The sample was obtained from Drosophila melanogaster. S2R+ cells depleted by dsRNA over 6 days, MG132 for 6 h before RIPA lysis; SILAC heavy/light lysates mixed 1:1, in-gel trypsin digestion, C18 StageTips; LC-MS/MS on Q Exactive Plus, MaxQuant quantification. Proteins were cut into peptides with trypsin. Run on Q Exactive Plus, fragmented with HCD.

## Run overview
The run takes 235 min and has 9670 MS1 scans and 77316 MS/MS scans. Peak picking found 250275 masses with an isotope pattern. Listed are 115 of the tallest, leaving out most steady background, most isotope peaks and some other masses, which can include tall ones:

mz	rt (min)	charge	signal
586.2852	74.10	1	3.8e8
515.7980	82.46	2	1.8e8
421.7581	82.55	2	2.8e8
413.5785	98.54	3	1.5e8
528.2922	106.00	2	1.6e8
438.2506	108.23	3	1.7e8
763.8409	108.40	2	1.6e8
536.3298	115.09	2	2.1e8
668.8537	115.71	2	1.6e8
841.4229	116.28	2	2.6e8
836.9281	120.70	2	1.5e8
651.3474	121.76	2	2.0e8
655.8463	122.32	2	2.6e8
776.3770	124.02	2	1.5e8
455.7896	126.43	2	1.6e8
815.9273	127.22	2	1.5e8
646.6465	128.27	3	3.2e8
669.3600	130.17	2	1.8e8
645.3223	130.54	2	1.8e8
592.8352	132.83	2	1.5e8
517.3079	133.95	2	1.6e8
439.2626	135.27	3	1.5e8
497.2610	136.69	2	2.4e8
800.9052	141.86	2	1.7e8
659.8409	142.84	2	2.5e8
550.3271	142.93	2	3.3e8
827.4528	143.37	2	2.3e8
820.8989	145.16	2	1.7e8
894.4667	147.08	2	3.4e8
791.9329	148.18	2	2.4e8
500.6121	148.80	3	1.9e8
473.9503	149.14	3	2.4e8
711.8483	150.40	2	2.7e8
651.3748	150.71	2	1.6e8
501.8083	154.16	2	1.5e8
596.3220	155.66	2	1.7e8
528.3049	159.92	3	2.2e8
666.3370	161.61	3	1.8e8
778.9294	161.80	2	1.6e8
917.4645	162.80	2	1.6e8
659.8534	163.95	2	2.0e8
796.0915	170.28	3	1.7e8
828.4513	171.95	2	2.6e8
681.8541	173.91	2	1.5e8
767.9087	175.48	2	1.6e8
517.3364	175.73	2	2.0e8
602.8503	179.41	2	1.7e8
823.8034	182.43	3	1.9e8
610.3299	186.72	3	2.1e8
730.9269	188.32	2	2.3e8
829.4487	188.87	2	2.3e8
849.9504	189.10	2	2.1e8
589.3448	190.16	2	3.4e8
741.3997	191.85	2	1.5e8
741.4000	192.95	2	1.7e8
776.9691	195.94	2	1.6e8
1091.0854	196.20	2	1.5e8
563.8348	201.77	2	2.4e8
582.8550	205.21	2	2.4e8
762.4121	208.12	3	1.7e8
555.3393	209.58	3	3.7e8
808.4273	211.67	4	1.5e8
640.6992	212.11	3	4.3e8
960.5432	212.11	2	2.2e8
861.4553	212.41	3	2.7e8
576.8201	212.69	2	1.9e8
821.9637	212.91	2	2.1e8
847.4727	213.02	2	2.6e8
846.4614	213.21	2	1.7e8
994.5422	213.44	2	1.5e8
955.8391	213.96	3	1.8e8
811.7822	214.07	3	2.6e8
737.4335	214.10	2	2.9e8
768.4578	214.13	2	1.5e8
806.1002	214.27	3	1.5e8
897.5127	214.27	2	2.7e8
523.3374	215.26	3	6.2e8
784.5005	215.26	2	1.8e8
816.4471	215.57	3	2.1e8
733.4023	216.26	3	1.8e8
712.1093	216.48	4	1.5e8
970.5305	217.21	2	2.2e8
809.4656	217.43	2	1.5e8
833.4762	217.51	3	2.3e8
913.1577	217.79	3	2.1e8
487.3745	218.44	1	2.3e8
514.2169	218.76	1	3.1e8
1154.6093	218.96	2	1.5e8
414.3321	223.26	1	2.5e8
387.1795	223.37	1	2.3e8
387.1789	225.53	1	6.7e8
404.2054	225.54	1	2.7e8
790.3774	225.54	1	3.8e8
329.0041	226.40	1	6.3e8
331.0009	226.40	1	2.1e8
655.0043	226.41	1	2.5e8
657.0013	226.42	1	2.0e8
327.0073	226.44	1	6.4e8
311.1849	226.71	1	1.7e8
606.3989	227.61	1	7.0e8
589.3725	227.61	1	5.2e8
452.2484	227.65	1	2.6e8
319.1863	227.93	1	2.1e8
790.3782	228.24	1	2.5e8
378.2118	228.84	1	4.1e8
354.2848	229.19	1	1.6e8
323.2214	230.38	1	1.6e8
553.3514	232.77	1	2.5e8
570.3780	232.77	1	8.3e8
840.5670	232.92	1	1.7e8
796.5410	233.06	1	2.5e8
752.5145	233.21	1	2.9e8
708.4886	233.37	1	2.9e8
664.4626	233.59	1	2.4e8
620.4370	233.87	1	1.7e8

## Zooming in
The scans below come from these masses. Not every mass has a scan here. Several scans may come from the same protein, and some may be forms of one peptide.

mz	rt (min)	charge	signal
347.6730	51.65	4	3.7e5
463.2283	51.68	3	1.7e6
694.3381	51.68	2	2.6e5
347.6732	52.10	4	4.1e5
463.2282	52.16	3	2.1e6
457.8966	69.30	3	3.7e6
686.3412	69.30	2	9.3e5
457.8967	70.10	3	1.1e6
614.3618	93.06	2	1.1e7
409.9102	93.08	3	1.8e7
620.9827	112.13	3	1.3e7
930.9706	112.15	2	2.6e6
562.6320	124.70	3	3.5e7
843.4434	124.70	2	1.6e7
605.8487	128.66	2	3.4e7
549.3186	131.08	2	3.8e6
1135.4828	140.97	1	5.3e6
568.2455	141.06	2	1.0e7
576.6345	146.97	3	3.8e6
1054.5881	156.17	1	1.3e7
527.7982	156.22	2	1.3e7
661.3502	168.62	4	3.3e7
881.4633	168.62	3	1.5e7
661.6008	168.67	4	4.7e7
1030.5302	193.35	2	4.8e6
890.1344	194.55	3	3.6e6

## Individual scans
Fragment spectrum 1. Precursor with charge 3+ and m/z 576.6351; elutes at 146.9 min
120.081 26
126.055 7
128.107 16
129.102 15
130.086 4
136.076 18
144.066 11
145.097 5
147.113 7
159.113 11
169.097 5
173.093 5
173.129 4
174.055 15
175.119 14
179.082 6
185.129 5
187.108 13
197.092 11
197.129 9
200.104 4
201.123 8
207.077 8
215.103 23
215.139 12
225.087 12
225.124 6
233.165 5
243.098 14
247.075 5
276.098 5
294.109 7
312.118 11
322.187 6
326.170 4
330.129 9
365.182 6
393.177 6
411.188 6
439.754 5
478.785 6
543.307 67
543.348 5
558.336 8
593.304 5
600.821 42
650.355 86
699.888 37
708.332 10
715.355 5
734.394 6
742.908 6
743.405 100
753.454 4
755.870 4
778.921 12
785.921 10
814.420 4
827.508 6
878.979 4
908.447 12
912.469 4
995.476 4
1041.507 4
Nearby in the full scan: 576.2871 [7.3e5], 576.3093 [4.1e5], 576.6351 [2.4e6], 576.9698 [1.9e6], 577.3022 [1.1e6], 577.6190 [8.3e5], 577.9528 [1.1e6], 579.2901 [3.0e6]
Best match: [+42.0106]-EASVVDERLEGIVNR (80%)
Explained peaks:
  144.066 a1
  159.113 internal SV-CO
  169.097 internal SV-H2O
  175.119 y1
  187.108 internal SV
  215.103 a2
  225.087 b2-H2O
  243.098 b2
  312.118 b3-H2O
  330.129 b3
  411.188 b4-H2O
  478.785 y8^2
  543.307 y9^2
  558.336 y5
  600.821 y10^2
  650.355 y11^2
  699.888 y12^2
  734.394 y13-H2O^2
  743.405 y13^2
  778.921 y14^2

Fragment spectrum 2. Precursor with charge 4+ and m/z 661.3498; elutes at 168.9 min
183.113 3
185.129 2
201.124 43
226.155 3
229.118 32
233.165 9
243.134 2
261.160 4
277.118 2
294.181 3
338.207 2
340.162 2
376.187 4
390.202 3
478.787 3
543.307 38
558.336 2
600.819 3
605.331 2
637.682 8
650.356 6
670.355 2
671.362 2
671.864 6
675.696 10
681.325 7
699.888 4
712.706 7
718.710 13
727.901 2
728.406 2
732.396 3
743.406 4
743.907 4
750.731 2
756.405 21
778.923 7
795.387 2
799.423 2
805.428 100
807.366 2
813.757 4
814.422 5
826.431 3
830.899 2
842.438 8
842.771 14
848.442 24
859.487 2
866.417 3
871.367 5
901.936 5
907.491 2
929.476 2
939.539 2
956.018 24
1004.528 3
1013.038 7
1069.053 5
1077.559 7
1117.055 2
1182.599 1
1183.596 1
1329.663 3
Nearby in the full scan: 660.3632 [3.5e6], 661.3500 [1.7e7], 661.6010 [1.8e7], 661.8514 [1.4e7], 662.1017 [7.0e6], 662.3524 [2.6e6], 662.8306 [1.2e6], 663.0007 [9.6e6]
Best match: VEFIENPKEASVVDERLEGIVNR (99%)
Explained peaks:
  201.124 a2
  226.155 internal PK
  229.118 b2
  233.165 internal FI-CO
  243.134 internal IE
  261.160 internal FI
  277.118 internal EF
  376.187 b3
  390.202 internal EFI
  478.787 y8^2
  543.307 y9^2
  558.336 y5
  600.819 y10^2
  605.331 y16^3
  637.682 y17^3
  650.356 y11^2
  670.355 y6-NH3
  675.696 y18^3
  699.888 y12^2
  718.710 y19^3
  743.406 y13^2
  743.907 y13^2 M+1
  756.405 y20^3
  778.923 y14^2
  805.428 y21^3
  848.442 y22^3
  907.491 y16^2
  939.539 y8-NH3
  956.018 y17^2
  1004.528 y18-NH3^2
  1013.038 y18^2
  1069.053 y19-NH3^2
  1077.559 y19^2

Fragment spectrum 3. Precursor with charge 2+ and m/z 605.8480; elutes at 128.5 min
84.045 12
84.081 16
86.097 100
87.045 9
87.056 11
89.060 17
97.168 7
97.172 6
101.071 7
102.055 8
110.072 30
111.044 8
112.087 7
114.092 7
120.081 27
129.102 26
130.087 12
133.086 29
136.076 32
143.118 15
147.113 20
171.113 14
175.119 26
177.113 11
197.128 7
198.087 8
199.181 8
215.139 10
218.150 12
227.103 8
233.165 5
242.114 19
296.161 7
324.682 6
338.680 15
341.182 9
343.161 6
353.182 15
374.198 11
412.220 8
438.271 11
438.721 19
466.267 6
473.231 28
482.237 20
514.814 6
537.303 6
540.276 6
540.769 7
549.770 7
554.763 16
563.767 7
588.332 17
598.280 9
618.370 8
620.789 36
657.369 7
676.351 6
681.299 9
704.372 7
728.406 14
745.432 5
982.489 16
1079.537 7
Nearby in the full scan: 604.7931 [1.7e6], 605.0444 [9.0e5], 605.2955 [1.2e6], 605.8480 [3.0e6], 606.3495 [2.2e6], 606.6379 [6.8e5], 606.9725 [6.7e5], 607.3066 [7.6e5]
Best match: [-17.0265]-QALGIALETRR (99%)
Explained peaks:
  84.045 a1
  86.097 L/I immonium
  101.071 Q immonium
  102.055 E immonium
  112.087 R-NH3 immonium
  175.119 y1
  296.161 b3
  353.182 b4
  438.271 a5
  466.267 b5
  514.814 y9^2
  537.303 b6
  657.369 y5-NH3
  728.406 y6-NH3
  745.432 y6

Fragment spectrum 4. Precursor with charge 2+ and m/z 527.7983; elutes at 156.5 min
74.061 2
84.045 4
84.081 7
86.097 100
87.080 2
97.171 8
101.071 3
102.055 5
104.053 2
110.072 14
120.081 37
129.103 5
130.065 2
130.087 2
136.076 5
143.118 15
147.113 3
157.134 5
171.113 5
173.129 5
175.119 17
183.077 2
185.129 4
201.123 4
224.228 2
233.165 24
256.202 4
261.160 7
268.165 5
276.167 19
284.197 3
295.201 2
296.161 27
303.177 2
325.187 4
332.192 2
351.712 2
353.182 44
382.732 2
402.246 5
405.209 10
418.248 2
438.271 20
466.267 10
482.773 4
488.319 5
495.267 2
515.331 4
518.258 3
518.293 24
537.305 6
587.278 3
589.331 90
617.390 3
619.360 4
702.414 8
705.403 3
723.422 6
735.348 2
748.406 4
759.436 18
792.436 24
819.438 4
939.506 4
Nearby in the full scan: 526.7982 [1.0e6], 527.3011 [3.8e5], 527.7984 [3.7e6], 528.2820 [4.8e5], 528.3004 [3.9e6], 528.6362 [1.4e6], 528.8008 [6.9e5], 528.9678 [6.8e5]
Against scan 3, the neutral mass is about 156.10 Da lighter. Recurring here: scan 3's b3, b4, b5, b6 and y1. Moved by the same mass: scan 3's y6 to 589.331 (y5 here).
Best match: [-17.0265]-QALGIALETR (99%)
Explained peaks:
  74.061 T immonium
  84.045 a1
  86.097 L/I immonium
  101.071 Q immonium
  102.055 E immonium
  143.118 internal LG-CO
  157.134 internal AL-CO
  171.113 internal LG
  175.119 y1
  183.077 b2
  185.129 internal AL
  268.165 a3
  276.167 y2
  284.197 internal LGI
  296.161 b3
  325.187 a4
  351.712 y6^2
  353.182 b4
  405.209 y3
  438.271 a5
  466.267 b5
  518.293 y4
  537.305 b6
  589.331 y5
  702.414 y6
  759.436 y7

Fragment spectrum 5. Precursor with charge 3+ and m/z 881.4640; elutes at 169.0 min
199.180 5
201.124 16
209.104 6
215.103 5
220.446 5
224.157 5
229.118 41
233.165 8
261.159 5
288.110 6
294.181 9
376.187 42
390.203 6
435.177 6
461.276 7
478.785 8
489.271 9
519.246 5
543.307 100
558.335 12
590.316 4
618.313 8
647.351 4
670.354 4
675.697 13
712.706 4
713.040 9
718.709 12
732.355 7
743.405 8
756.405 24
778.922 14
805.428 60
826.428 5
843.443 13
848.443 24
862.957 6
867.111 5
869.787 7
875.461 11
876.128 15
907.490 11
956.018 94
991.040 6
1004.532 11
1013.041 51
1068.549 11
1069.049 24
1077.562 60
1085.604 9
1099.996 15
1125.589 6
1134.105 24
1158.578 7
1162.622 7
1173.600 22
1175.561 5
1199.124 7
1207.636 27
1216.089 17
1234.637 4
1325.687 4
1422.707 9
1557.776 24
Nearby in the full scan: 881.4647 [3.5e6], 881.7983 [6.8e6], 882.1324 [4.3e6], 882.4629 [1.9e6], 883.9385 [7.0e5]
The same neutral mass as scan 2, at another charge and at about the same time. The peaks in common include that scan's y14^2, y16^2, y17^2, y18^2, y19^2, y20^3, y21^3 and y22^3.
Best match: VEFIENPKEASVVDERLEGIVNR (99%)
Explained peaks:
  201.124 a2
  215.103 internal VD
  229.118 b2
  233.165 internal FI-CO
  261.159 internal FI
  376.187 b3
  390.203 internal EFI
  461.276 a4
  478.785 y8^2
  489.271 b4
  519.246 internal EFIE
  543.307 y9^2
  558.335 y5
  590.316 a5
  618.313 b5
  670.354 y6-NH3
  732.355 b6
  743.405 y13^2
  756.405 y20^3
  778.922 y14^2
  805.428 y21^3
  843.443 y15^2
  848.443 y22^3
  875.461 parent-H2O^3
  907.490 y16^2
  956.018 y17^2
  1004.532 y18-NH3^2
  1013.041 y18^2
  1069.049 y19-NH3^2
  1077.562 y19^2
  1085.604 y9
  1125.589 y20-NH3^2
  1134.105 y20^2
  1199.124 y21-NH3^2
  1207.636 y21^2
  1234.637 b22^2
  1557.776 b14

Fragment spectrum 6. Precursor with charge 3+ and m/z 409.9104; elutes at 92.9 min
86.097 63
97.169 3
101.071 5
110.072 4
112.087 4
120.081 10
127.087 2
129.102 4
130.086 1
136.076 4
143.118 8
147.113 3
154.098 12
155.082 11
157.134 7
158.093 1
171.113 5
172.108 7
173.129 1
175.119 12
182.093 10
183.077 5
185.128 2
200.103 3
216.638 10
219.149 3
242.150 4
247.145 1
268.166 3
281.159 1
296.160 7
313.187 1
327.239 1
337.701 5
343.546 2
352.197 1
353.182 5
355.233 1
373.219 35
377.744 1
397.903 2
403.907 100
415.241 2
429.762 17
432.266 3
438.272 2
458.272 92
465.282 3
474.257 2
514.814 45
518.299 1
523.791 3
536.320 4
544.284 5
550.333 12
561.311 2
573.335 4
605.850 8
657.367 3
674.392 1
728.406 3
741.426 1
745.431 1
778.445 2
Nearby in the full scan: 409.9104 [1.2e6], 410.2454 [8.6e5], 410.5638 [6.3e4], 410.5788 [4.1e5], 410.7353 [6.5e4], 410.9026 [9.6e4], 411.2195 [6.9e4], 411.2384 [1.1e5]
Relative to scan 3, this peptide measures about 17.03 Da heavier. Shared peaks include that scan's y1, y6 and y9^2. Shifted by that mass: that scan's b3 to 313.187.
Best match: QALGIALETRR (99%)
Explained peaks:
  86.097 L/I immonium
  101.071 a1
  112.087 R-NH3 immonium
  143.118 internal LG-CO
  157.134 internal AL-CO
  158.093 y1-NH3
  171.113 internal LG
  172.108 a2
  175.119 y1
  182.093 b2-H2O
  183.077 b2-NH3
  185.128 internal AL
  200.103 b2
  216.638 y3^2
  242.150 internal ALG
  281.159 y4^2
  296.160 b3-NH3
  313.187 b3
  337.701 y5^2
  343.546 y9^3
  352.197 b4-H2O
  353.182 b4-NH3
  355.233 internal ALGI
  373.219 y6^2
  403.907 parent-H2O^3
  415.241 y3-NH3
  429.762 y7^2
  432.266 y3
  458.272 y8^2
  465.282 b5-H2O
  514.814 y9^2
  518.299 b10-H2O^2
  536.320 b6-H2O
  544.284 y4-NH3
  550.333 y10^2
  561.311 y4
  657.367 y5-NH3
  674.392 y5
  728.406 y6-NH3
  745.431 y6
  778.445 b8-H2O

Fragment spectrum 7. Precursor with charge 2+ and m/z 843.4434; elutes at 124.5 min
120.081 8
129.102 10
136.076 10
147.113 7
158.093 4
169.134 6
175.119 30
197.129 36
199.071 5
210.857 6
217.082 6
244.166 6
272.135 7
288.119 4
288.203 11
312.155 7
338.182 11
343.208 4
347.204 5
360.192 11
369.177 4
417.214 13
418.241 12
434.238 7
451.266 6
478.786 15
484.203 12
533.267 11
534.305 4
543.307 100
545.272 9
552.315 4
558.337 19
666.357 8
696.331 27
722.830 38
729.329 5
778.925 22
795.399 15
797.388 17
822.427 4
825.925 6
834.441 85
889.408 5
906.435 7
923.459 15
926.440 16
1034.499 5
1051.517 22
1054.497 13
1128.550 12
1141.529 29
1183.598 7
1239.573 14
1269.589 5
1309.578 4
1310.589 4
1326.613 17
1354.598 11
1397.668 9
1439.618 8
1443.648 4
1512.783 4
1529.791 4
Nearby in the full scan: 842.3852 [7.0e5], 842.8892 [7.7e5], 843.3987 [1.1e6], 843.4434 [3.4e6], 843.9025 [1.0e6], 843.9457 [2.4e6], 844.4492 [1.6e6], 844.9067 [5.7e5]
Relative to scan 2, this peptide measures about 956.50 Da lighter. The peaks in common include scan 2's y5, y8^2, y9^2 and y14^2.
Best match: EASVVDERLEGIVNR (90%)
Explained peaks:
  158.093 y1-NH3
  175.119 y1
  272.135 y2-NH3
  288.119 b3
  369.177 b4-H2O
  478.786 y8^2
  534.305 y9-H2O^2
  543.307 y9^2
  558.337 y5
  778.925 y14^2
  834.441 parent-H2O^2
  1128.550 b10
  1183.598 y10-NH3

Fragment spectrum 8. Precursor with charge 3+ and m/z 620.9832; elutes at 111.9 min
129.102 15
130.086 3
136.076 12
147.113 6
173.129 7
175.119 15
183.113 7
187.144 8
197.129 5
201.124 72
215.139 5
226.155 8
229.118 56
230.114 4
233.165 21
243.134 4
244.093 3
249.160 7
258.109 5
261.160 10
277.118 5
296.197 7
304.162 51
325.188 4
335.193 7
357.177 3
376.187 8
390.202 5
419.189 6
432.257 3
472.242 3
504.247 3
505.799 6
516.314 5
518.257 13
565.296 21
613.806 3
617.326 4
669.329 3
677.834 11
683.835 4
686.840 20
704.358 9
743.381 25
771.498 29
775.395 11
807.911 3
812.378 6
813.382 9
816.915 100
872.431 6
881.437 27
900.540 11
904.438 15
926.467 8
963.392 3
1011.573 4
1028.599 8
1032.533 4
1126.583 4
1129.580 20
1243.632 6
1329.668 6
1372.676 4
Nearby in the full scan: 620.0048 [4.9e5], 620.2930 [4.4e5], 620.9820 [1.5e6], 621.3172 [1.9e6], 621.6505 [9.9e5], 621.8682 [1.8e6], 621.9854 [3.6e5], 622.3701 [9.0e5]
Compared with scan 2, this peptide measures about 781.44 Da lighter. Shared peaks include scan 2's b2 and b3. Moved by the same mass, divided by the ion's charge: scan 2's y17^2 to 565.296 (y10^2 here), y19^2 to 686.840 (y12^2 here).
Best match: VEFIENPKEASVVDER (99%)
Explained peaks:
  175.119 y1
  201.124 a2
  226.155 internal PK
  229.118 b2
  233.165 internal FI-CO
  243.134 internal IE
  244.093 internal EN
  261.160 internal FI
  277.118 internal EF
  304.162 y2
  357.177 internal IEN
  376.187 b3
  390.202 internal EFI
  419.189 y3
  504.247 internal FIEN
  518.257 y4
  565.296 y10^2
  613.806 b11-H2O^2
  617.326 y5
  677.834 y12-H2O^2
  686.840 y12^2
  704.358 y6
  743.381 y13^2
  775.395 y7
  807.911 y14-H2O^2
  812.378 b7-NH3
  816.915 y14^2
  872.431 y15-H2O^2
  881.437 y15^2
  904.438 y8
  1032.533 y9
  1129.580 y10
  1243.632 y11
  1372.676 y12
Likely interfering peptide: LTQEPILISTK, 2+, precursor 621.87. Ions: y1 147.113, b2 215.139, y3 335.193, b4 472.242, y7 771.498, y8 900.540, y9 1028.599

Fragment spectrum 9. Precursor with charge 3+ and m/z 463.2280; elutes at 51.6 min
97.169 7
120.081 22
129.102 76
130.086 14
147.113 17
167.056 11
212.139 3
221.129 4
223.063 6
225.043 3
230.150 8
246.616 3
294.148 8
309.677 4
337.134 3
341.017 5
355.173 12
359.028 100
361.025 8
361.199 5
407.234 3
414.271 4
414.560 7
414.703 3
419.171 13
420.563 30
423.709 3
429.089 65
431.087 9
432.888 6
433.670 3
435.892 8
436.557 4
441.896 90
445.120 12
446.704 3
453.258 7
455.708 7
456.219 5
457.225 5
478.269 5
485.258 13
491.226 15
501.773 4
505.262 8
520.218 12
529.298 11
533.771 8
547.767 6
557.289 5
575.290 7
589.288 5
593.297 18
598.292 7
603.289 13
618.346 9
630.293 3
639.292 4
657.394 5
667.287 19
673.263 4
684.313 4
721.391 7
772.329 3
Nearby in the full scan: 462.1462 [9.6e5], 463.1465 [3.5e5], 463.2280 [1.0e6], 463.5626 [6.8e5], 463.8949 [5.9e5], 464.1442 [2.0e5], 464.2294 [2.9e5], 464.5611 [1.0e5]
Best match: RM[+15.9949]DTFKDAIM[+15.9949]K (99%)
Explained peaks:
  120.081 F immonium
  129.102 y1-H2O
  130.086 y1-NH3
  147.113 y1
  230.150 y2-CH4SO
  294.148 y2
  355.173 b3-CH4SO
  361.199 y6^2
  407.234 y3
  414.271 y4-CH4SO
  419.171 b3
  441.896 parent-CH4SO^3
  446.704 b7-H2O^2
  453.258 y8-CH4SO^2
  455.708 b7^2
  456.219 b4-CH4SO
  457.225 parent-H2O^3
  478.269 y4
  485.258 y8^2
  491.226 b8^2
  520.218 b4
  529.298 y5-CH4SO
  547.767 b9^2
  575.290 y5-H2O
  593.297 y5
  603.289 b5-CH4SO
  639.292 a5
  657.394 y6-CH4SO
  667.287 b5
  721.391 y6
Likely interfering peptide: THTM[+15.9949]EGVIGDSVK, 3+, precursor 463.89. Ions: y5 505.262, y6 618.346, b6 673.263, b7 772.329

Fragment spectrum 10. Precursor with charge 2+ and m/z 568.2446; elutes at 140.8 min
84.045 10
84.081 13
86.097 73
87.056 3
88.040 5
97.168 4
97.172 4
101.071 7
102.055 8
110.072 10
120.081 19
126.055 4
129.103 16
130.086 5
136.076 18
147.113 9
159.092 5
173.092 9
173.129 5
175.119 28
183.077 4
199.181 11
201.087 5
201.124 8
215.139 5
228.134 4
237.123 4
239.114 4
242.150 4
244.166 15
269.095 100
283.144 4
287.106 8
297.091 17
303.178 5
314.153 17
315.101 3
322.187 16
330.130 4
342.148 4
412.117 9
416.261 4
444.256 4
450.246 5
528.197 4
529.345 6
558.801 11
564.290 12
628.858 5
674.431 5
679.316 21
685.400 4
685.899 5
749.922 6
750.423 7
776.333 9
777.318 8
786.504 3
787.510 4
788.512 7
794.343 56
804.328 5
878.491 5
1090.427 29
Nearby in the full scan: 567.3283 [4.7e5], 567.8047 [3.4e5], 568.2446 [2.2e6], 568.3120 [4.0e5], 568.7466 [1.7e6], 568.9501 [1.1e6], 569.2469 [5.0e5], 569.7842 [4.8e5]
Best match: C[+125.0477]LDDNQFR (99%)
Explained peaks:
  84.045 Q-NH3 immonium
  86.097 L/I immonium
  87.056 N immonium
  88.040 D immonium
  101.071 Q immonium
  120.081 F immonium
  175.119 y1
  314.153 a2
  322.187 y2
  342.148 b2
  450.246 y3
  564.290 y4
  679.316 y5
  776.333 y6-H2O
  777.318 y6-NH3
  794.343 y6

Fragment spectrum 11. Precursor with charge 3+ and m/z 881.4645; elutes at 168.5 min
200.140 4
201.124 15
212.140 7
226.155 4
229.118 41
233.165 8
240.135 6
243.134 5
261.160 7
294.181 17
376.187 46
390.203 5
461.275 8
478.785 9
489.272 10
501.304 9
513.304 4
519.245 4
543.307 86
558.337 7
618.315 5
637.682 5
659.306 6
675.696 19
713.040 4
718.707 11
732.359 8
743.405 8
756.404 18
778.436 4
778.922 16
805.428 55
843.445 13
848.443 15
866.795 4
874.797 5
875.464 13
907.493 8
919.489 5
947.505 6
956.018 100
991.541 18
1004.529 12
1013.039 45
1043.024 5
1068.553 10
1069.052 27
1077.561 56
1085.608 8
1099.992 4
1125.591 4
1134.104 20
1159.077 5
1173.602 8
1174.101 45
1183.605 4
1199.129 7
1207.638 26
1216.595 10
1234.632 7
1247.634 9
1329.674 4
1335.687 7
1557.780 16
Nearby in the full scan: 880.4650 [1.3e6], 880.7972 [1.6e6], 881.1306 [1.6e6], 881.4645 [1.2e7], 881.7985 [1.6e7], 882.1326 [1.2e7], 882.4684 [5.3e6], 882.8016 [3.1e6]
Same precursor as scan 5 and at about the same time. Recurring here: that scan's y17^2, y18^2, y19^2, y20^2, y20^3, y21^2, y21^3 and y22^3.
Best match: VEFIENPKEASVVDERLEGIVNR (99%)
Explained peaks:
  201.124 a2
  226.155 internal PK
  229.118 b2
  233.165 internal FI-CO
  243.134 internal IE
  261.160 internal FI
  376.187 b3
  390.203 internal EFI
  461.275 a4
  478.785 y8^2
  489.272 b4
  519.245 internal EFIE
  543.307 y9^2
  558.337 y5
  618.315 b5
  732.359 b6
  743.405 y13^2
  756.404 y20^3
  778.922 y14^2
  805.428 y21^3
  843.445 y15^2
  848.443 y22^3
  875.464 parent-H2O^3
  907.493 y16^2
  947.505 y17-NH3^2
  956.018 y17^2
  1004.529 y18-NH3^2
  1013.039 y18^2
  1043.024 b18^2
  1069.052 y19-NH3^2
  1077.561 y19^2
  1085.608 y9
  1125.591 y20-NH3^2
  1134.104 y20^2
  1183.605 y10-NH3
  1199.129 y21-NH3^2
  1207.638 y21^2
  1234.632 b22^2
  1557.780 b14

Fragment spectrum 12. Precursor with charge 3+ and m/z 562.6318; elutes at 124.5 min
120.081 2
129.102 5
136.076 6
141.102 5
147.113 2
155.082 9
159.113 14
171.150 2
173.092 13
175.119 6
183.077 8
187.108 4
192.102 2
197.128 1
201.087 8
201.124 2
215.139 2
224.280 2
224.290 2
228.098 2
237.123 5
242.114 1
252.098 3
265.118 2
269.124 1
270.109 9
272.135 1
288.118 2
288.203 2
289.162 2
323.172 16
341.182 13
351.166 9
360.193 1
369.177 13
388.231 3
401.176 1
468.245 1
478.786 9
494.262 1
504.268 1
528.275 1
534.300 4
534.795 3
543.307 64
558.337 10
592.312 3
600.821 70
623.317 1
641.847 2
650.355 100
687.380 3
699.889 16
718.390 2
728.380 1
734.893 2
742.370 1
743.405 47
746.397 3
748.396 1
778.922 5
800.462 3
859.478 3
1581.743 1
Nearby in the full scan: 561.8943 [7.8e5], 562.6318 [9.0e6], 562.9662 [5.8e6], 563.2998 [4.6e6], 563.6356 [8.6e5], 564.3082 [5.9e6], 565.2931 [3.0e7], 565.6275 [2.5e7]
The same neutral mass as scan 7, in a different charge state and at about the same time. Shared peaks include that scan's b3, y1, y5, y8^2, y9^2 and y14^2.
Best match: EASVVDERLEGIVNR (99%)
Explained peaks:
  159.113 internal SV-CO
  173.092 a2
  175.119 y1
  183.077 b2-H2O
  187.108 internal SV
  201.087 b2
  270.109 b3-H2O
  272.135 y2-NH3
  288.118 b3
  289.162 y2
  369.177 b4-H2O
  388.231 y3
  401.176 internal DER
  468.245 b5-H2O
  478.786 y8^2
  528.275 internal ERLE
  534.300 y9-H2O^2
  534.795 y9-NH3^2
  543.307 y9^2
  558.337 y5
  592.312 y10-NH3^2
  600.821 y10^2
  641.847 y11-NH3^2
  650.355 y11^2
  687.380 y6
  699.889 y12^2
  734.893 y13-NH3^2
  743.405 y13^2
  778.922 y14^2
  800.462 y7

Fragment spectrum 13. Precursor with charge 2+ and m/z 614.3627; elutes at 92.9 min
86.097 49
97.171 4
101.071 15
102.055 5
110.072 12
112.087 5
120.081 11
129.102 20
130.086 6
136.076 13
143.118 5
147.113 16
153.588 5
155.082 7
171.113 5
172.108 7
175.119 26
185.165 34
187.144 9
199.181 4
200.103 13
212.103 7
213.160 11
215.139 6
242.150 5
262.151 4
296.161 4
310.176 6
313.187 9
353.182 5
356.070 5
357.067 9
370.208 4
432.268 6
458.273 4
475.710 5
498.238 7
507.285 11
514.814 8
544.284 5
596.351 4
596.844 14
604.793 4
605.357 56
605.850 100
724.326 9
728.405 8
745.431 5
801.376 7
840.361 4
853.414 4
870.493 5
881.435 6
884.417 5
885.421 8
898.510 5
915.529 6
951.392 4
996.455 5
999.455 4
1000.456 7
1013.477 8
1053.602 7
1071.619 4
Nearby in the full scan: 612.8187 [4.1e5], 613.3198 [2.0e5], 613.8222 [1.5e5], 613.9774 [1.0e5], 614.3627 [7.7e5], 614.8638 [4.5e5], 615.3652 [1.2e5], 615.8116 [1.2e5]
The same neutral mass as scan 6, in a different charge state and at about the same time. The peaks in common include scan 6's b2, b3, y1, y3, y6, y8^2 and y9^2.
Best match: QALGIALETRR (99%)
Explained peaks:
  86.097 L/I immonium
  101.071 a1
  102.055 E immonium
  112.087 R-NH3 immonium
  143.118 internal LG-CO
  171.113 internal LG
  172.108 a2
  175.119 y1
  200.103 b2
  242.150 internal ALG
  296.161 b3-NH3
  313.187 b3
  353.182 b4-NH3
  370.208 b4
  432.268 y3
  458.273 y8^2
  514.814 y9^2
  544.284 y4-NH3
  605.357 parent-H2O^2
  605.850 parent-NH3^2
  728.405 y6-NH3
  745.431 y6
  898.510 y8-NH3
  915.529 y8
  1053.602 b10

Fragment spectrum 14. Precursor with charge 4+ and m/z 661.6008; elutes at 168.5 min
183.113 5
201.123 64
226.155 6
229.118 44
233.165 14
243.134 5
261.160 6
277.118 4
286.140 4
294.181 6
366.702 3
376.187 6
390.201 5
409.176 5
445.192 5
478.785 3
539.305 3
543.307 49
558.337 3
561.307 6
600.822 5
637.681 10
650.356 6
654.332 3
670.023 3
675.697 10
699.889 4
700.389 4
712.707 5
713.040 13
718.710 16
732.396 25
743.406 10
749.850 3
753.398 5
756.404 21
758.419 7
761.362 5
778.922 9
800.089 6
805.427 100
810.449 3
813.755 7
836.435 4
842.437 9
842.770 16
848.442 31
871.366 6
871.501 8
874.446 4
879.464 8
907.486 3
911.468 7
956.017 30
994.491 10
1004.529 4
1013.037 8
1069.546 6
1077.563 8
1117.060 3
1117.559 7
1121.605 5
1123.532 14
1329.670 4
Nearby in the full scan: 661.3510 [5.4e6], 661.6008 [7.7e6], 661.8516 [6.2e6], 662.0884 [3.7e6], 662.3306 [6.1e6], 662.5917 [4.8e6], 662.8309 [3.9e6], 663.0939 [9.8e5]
Best match: VEFIENPKEASVVDERLEGIVNR with an M+1 precursor (99%)
Explained peaks:
  201.123 a2
  226.155 internal PK
  229.118 b2
  233.165 internal FI-CO
  243.134 internal IE
  261.160 internal FI
  277.118 internal EF
  376.187 b3
  390.201 internal EFI
  478.785 y8^2
  543.307 y9^2
  558.337 y5
  600.822 y10^2
  637.681 y17^3
  650.356 y11^2
  675.697 y18^3
  699.889 y12^2
  700.389 y12^2 M+1
  718.710 y19^3
  743.406 y13^2
  756.404 y20^3
  778.922 y14^2
  805.427 y21^3
  848.442 y22^3
  907.486 y16^2
  956.017 y17^2
  1004.529 y18-NH3^2
  1013.037 y18^2
  1077.563 y19^2

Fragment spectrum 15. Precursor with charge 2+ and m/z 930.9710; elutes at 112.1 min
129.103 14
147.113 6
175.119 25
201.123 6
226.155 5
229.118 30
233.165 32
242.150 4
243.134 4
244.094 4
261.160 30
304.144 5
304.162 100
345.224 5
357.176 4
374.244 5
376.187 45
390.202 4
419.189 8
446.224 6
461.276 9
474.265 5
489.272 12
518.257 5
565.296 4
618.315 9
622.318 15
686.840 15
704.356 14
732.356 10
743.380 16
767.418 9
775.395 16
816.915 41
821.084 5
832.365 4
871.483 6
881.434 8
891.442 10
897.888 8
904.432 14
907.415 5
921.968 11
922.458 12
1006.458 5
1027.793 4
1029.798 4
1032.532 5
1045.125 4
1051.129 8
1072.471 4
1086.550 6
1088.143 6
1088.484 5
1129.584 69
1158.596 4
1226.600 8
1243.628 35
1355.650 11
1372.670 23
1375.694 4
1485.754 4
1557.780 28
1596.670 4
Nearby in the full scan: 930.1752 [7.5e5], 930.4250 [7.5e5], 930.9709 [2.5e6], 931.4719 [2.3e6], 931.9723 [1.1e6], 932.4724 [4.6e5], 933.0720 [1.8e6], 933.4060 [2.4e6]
Same neutral mass as scan 8, at another charge and at about the same time. The peaks in common include that scan's y10, y10^2, y11, y12, y12^2, y13^2, y14^2 and y15^2.
Best match: VEFIENPKEASVVDER (99%)
Explained peaks:
  175.119 y1
  201.123 a2
  226.155 internal PK
  229.118 b2
  233.165 internal FI-CO
  243.134 internal IE
  244.094 internal EN
  261.160 internal FI
  304.162 y2
  357.176 internal IEN
  376.187 b3
  390.202 internal EFI
  419.189 y3
  461.276 a4
  489.272 b4
  518.257 y4
  565.296 y10^2
  618.315 b5
  622.318 y11^2
  686.840 y12^2
  704.356 y6
  732.356 b6
  743.380 y13^2
  775.395 y7
  816.915 y14^2
  881.434 y15^2
  904.432 y8
  921.968 parent-H2O^2
  922.458 parent-NH3^2
  1032.532 y9
  1086.550 b9
  1129.584 y10
  1226.600 b11-H2O
  1243.628 y11
  1355.650 y12-NH3
  1372.670 y12
  1485.754 y13
  1557.780 b14

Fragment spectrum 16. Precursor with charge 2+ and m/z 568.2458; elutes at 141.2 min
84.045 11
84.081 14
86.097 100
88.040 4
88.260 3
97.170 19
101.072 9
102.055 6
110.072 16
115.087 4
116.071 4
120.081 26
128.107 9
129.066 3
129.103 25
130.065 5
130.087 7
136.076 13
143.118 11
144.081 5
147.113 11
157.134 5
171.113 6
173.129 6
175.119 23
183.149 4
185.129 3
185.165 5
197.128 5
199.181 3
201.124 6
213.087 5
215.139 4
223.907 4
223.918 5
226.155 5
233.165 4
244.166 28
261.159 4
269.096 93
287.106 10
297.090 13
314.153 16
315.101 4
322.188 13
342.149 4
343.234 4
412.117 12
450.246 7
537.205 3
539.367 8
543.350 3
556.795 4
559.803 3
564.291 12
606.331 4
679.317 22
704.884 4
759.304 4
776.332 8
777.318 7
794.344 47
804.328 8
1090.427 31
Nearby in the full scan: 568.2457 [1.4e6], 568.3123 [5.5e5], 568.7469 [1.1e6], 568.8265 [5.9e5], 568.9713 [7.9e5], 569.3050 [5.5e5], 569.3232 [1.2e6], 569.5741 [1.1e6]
Same precursor as scan 10 and at about the same time. Shared peaks include scan 10's b2, y1, y2, y3, y4, y5 and y6.
Best match: C[+125.0477]LDDNQFR (99%)
Explained peaks:
  84.045 Q-NH3 immonium
  86.097 L/I immonium
  88.040 D immonium
  101.072 Q immonium
  120.081 F immonium
  175.119 y1
  314.153 a2
  322.188 y2
  342.149 b2
  450.246 y3
  564.291 y4
  679.317 y5
  776.332 y6-H2O
  777.318 y6-NH3
  794.344 y6

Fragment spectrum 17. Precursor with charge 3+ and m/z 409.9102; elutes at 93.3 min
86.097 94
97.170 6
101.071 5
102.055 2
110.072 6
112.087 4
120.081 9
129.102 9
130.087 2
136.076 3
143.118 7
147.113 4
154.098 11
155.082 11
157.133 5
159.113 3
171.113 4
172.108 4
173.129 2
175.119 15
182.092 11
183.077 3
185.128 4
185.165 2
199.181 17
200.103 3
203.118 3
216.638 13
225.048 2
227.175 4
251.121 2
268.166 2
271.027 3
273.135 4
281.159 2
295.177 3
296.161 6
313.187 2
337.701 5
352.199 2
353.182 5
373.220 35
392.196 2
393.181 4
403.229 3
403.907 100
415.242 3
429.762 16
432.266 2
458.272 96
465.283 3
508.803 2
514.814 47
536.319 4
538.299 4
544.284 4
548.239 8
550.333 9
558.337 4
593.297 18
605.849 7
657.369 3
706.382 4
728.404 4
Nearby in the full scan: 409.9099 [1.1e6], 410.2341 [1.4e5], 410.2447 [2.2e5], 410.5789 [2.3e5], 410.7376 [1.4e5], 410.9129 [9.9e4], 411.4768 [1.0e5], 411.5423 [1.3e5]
The same precursor as scan 6 and at about the same time. Recurring here: that scan's y3^2, y4^2, y5^2, y6^2, y7^2, y8^2, y9^2 and y10^2.
Best match: QALGIALETRR (99%)
Explained peaks:
  86.097 L/I immonium
  101.071 a1
  102.055 E immonium
  112.087 R-NH3 immonium
  143.118 internal LG-CO
  157.133 internal AL-CO
  171.113 internal LG
  172.108 a2
  175.119 y1
  182.092 b2-H2O
  183.077 b2-NH3
  185.128 internal AL
  200.103 b2
  216.638 y3^2
  281.159 y4^2
  295.177 b3-H2O
  296.161 b3-NH3
  313.187 b3
  337.701 y5^2
  352.199 b4-H2O
  353.182 b4-NH3
  373.220 y6^2
  403.907 parent-H2O^3
  415.242 y3-NH3
  429.762 y7^2
  432.266 y3
  458.272 y8^2
  465.283 b5-H2O
  514.814 y9^2
  536.319 b6-H2O
  544.284 y4-NH3
  550.333 y10^2
  657.369 y5-NH3
  728.404 y6-NH3

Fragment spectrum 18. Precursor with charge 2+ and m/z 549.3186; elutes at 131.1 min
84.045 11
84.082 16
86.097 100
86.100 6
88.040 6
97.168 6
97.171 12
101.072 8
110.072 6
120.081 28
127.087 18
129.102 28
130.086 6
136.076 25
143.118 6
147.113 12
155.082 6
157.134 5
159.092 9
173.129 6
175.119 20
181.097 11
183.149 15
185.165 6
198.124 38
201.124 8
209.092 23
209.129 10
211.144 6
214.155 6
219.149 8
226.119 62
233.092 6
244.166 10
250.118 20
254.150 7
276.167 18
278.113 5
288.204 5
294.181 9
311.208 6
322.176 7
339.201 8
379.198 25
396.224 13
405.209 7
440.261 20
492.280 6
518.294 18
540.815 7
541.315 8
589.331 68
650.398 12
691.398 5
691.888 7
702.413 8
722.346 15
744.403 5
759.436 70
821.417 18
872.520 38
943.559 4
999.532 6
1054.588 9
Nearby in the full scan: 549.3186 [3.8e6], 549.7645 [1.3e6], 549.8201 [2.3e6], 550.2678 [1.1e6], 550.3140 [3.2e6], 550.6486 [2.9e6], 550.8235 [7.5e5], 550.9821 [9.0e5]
Compared with scan 4, this peptide measures about 43.04 Da heavier. The peaks in common include scan 4's y1, y2, y3, y4, y5, y6 and y7. Shifted by that mass: scan 4's b2 to 226.119, b3 to 339.201, b4 to 396.224.
Best match: [+26.0157]-QALGIALETR (80%)
Explained peaks:
  84.045 E-H2O immonium
  86.097 L/I immonium
  101.072 Q immonium
  127.087 a1
  155.082 b1
  175.119 y1
  198.124 a2
  209.092 b2-NH3
  226.119 b2
  276.167 y2
  311.208 a3
  322.176 b3-NH3
  339.201 b3
  379.198 b4-NH3
  396.224 b4
  405.209 y3
  492.280 b5-NH3
  518.294 y4
  589.331 y5
  702.413 y6
  759.436 y7
  872.520 y8
  943.559 y9

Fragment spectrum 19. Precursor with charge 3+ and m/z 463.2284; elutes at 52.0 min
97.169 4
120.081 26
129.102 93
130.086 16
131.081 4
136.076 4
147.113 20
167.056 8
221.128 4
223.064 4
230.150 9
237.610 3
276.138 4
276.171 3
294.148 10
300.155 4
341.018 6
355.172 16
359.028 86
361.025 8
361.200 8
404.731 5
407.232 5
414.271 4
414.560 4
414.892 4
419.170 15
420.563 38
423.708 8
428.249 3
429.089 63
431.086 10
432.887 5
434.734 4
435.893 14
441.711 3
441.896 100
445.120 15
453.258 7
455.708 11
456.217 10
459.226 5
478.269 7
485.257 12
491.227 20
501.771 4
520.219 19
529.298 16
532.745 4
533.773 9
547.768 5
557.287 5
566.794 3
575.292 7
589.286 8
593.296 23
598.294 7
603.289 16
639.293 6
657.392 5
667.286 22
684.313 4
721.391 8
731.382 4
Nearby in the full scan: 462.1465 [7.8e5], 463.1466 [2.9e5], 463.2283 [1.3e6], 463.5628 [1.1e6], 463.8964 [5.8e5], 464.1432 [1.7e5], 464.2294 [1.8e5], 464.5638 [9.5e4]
Same precursor as scan 9 and at about the same time. Recurring here: that scan's y1, y2, y3, y4, y5, y6, y6^2 and y8^2.
Best match: RM[+15.9949]DTFKDAIM[+15.9949]K (99%)
Explained peaks:
  120.081 F immonium
  129.102 y1-H2O
  130.086 y1-NH3
  147.113 y1
  230.150 y2-CH4SO
  276.138 y2-H2O
  294.148 y2
  300.155 internal DAI
  355.172 b3-CH4SO
  361.200 y6^2
  407.232 y3
  414.271 y4-CH4SO
  419.170 b3
  428.249 internal KDAI
  434.734 y7^2
  441.896 parent-CH4SO^3
  453.258 y8-CH4SO^2
  455.708 b7^2
  456.217 b4-CH4SO
  478.269 y4
  485.257 y8^2
  491.227 b8^2
  520.219 b4
  529.298 y5-CH4SO
  547.768 b9^2
  575.292 y5-H2O
  593.296 y5
  603.289 b5-CH4SO
  639.293 a5
  657.392 y6-CH4SO
  667.286 b5
  721.391 y6
  731.382 b6-CH4SO

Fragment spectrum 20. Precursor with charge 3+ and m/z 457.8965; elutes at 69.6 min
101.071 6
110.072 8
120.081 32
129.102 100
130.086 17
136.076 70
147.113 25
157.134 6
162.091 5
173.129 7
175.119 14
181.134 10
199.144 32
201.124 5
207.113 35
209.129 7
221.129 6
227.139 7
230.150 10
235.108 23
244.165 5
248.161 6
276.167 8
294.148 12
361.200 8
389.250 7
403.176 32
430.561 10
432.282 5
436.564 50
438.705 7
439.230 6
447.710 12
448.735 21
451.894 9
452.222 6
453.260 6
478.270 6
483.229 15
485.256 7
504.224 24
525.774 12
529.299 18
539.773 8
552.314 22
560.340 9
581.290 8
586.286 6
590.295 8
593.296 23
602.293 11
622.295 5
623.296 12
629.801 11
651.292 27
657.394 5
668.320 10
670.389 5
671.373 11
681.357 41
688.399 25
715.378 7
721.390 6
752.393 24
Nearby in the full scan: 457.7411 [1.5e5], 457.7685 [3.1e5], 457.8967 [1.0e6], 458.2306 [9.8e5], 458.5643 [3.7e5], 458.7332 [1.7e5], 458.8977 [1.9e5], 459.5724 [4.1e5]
Relative to scan 9, the neutral mass is about 15.99 Da lighter. Shared peaks include that scan's y1, y2, y4, y5, y6, y6^2 and y8^2. Shifted by that mass, divided by the ion's charge: that scan's b3 to 403.176, b4 to 504.224, b5 to 651.292, b7^2 to 447.710, b8^2 to 483.229.
Best match: RMDTFKDAIM[+15.9949]K (99%)
Explained peaks:
  120.081 F immonium
  129.102 y1-H2O
  130.086 y1-NH3
  147.113 y1
  230.150 y2-CH4SO
  294.148 y2
  361.200 y6^2
  403.176 b3
  436.564 parent-CH4SO^3
  438.705 b7-H2O^2
  447.710 b7^2
  451.894 parent-H2O^3
  452.222 parent-NH3^3
  453.260 y8-CH4SO^2
  478.270 y4
  483.229 b8^2
  485.256 y8^2
  504.224 b4
  529.299 y5-CH4SO
  539.773 b9^2
  593.296 y5
  623.296 a5
  651.292 b5
  657.394 y6-CH4SO
  721.390 y6

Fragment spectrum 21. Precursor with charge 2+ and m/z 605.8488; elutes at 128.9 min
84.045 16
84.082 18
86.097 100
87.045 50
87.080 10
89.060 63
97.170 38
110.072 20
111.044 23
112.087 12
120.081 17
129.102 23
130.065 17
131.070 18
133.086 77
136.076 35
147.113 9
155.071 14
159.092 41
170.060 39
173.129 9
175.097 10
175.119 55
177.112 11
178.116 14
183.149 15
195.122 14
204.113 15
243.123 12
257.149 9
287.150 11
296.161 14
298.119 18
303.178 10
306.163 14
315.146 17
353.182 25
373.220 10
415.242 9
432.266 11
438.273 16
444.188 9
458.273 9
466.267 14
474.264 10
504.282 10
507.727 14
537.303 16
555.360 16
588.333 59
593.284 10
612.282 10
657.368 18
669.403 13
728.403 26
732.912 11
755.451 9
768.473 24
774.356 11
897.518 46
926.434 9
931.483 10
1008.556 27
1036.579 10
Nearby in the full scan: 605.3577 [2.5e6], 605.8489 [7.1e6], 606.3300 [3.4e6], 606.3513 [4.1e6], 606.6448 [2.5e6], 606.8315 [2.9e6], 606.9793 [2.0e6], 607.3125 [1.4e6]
The same precursor as scan 3 and at about the same time. Recurring here: scan 3's b3, b4, b5, b6 and y1.
Best match: [-17.0265]-QALGIALETRR (99%)
Explained peaks:
  84.045 a1
  86.097 L/I immonium
  112.087 R-NH3 immonium
  175.119 y1
  296.161 b3
  353.182 b4
  373.220 y6^2
  415.242 y3-NH3
  432.266 y3
  438.273 a5
  458.273 y8^2
  466.267 b5
  537.303 b6
  657.368 y5-NH3
  728.403 y6-NH3
  1036.579 b10

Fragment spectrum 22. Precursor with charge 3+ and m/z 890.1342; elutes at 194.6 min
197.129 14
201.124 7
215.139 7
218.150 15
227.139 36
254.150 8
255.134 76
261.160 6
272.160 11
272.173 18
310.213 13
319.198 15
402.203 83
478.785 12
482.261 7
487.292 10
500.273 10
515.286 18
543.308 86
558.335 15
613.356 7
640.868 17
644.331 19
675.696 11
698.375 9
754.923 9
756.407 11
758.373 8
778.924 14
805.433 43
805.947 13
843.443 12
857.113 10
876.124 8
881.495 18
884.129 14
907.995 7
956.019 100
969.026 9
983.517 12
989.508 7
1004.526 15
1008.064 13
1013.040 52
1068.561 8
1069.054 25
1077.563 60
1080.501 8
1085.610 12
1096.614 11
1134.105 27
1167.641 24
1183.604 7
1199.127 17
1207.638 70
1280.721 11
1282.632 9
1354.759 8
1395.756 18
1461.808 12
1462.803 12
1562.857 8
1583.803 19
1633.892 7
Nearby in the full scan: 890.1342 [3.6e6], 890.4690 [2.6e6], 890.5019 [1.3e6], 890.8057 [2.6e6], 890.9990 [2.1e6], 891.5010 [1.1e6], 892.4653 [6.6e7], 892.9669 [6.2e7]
Against scan 11, the neutral mass is about 26.01 Da heavier. The peaks in common include scan 11's y15^2, y17^2, y18^2, y19^2, y20^2, y20^3, y21^2 and y21^3. Moved by the same mass: scan 11's b2 to 255.134, b3 to 402.203, b4 to 515.286, b5 to 644.331, b6 to 758.373.
Best match: [+26.0157]-VEFIENPKEASVVDERLEGIVNR (80%)
Explained peaks:
  227.139 a2
  255.134 b2
  261.160 internal FI
  402.203 b3
  478.785 y8^2
  487.292 a4
  515.286 b4
  543.308 y9^2
  558.335 y5
  644.331 b5
  756.407 y20^3
  758.373 b6
  778.924 y14^2
  805.433 y21^3
  843.443 y15^2
  884.129 parent-H2O^3
  956.019 y17^2
  983.517 b8
  1004.526 y18-NH3^2
  1013.040 y18^2
  1069.054 y19-NH3^2
  1077.563 y19^2
  1085.610 y9
  1134.105 y20^2
  1183.604 b10
  1199.127 y21-NH3^2
  1207.638 y21^2
  1583.803 b14

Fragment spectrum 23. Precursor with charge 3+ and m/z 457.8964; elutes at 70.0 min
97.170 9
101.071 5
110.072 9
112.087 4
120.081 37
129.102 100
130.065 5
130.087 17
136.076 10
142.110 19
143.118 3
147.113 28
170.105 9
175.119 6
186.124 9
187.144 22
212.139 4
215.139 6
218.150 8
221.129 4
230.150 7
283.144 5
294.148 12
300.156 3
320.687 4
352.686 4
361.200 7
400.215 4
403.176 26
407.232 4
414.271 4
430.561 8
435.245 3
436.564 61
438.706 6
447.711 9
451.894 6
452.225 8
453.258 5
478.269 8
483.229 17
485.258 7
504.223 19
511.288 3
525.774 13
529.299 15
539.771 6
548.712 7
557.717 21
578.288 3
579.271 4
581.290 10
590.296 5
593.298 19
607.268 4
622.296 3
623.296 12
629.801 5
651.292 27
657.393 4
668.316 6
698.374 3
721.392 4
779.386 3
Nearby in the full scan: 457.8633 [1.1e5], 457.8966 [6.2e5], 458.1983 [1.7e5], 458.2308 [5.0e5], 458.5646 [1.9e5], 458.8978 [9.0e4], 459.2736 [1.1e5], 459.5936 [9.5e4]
The same precursor as scan 20 and at about the same time. Recurring here: that scan's b9^2, y1, y2, y4, y5, y6, y6^2 and y8^2.
Best match: RMDTFKDAIM[+15.9949]K (99%)
Explained peaks:
  112.087 R-NH3 immonium
  120.081 F immonium
  129.102 y1-H2O
  130.087 y1-NH3
  147.113 y1
  230.150 y2-CH4SO
  294.148 y2
  300.156 internal DAI
  352.686 y6-NH3^2
  361.200 y6^2
  403.176 b3
  407.232 y3
  414.271 y4-CH4SO
  436.564 parent-CH4SO^3
  438.706 b7-H2O^2
  447.711 b7^2
  451.894 parent-H2O^3
  452.225 parent-NH3^3
  453.258 y8-CH4SO^2
  478.269 y4
  483.229 b8^2
  485.258 y8^2
  504.223 b4
  529.299 y5-CH4SO
  539.771 b9^2
  593.298 y5
  623.296 a5
  651.292 b5
  657.393 y6-CH4SO
  721.392 y6
  779.386 b6

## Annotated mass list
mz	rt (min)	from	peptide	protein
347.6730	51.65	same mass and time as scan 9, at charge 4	RM[+15.9949]DTFKDAIM[+15.9949]K	Rpn2
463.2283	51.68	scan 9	RM[+15.9949]DTFKDAIM[+15.9949]K	Rpn2
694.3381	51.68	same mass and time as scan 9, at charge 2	RM[+15.9949]DTFKDAIM[+15.9949]K	Rpn2
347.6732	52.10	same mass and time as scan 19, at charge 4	RM[+15.9949]DTFKDAIM[+15.9949]K	Rpn2
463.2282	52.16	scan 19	RM[+15.9949]DTFKDAIM[+15.9949]K	Rpn2
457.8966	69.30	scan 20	RMDTFKDAIM[+15.9949]K	Rpn2
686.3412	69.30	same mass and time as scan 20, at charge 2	RMDTFKDAIM[+15.9949]K	Rpn2
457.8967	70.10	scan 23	RMDTFKDAIM[+15.9949]K	Rpn2
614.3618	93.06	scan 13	QALGIALETRR	Rpn2
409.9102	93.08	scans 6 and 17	QALGIALETRR	Rpn2
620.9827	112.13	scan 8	VEFIENPKEASVVDER	Rpn2
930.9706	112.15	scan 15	VEFIENPKEASVVDER	Rpn2
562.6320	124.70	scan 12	EASVVDERLEGIVNR	Rpn2
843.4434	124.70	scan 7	EASVVDERLEGIVNR	Rpn2
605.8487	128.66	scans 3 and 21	[-17.0265]-QALGIALETRR	Rpn2
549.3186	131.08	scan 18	[+26.0157]-QALGIALETR (uncertain)	Rpn2, if the peptide is right
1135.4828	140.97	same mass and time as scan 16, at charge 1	C[+125.0477]LDDNQFR	Rpn2
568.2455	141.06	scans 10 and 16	C[+125.0477]LDDNQFR	Rpn2
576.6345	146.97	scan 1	[+42.0106]-EASVVDERLEGIVNR (uncertain)	Rpn2, if the peptide is right
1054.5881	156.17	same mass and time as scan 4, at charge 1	[-17.0265]-QALGIALETR	Rpn2
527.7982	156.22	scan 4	[-17.0265]-QALGIALETR	Rpn2
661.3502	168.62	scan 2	VEFIENPKEASVVDERLEGIVNR	Rpn2
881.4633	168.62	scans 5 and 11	VEFIENPKEASVVDERLEGIVNR	Rpn2
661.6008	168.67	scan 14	VEFIENPKEASVVDERLEGIVNR with an M+1 precursor	Rpn2
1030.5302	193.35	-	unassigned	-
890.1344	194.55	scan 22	[+26.0157]-VEFIENPKEASVVDERLEGIVNR (uncertain)	Rpn2, if the peptide is right

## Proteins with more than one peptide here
- Scans 2, 3, 4, 5, 6, 7, 8, 9, 10, 11, 12, 13, 14, 15, 16, 17, 19, 20, 21 and 23: 7 peptides of 26S proteasome non-ATPase regulatory subunit 1 (Rpn2, Q9V3P6). These scans cover residues 114-136 and 141-169 of its 1020 residues. Scans 1, 18 and 22 may belong here too.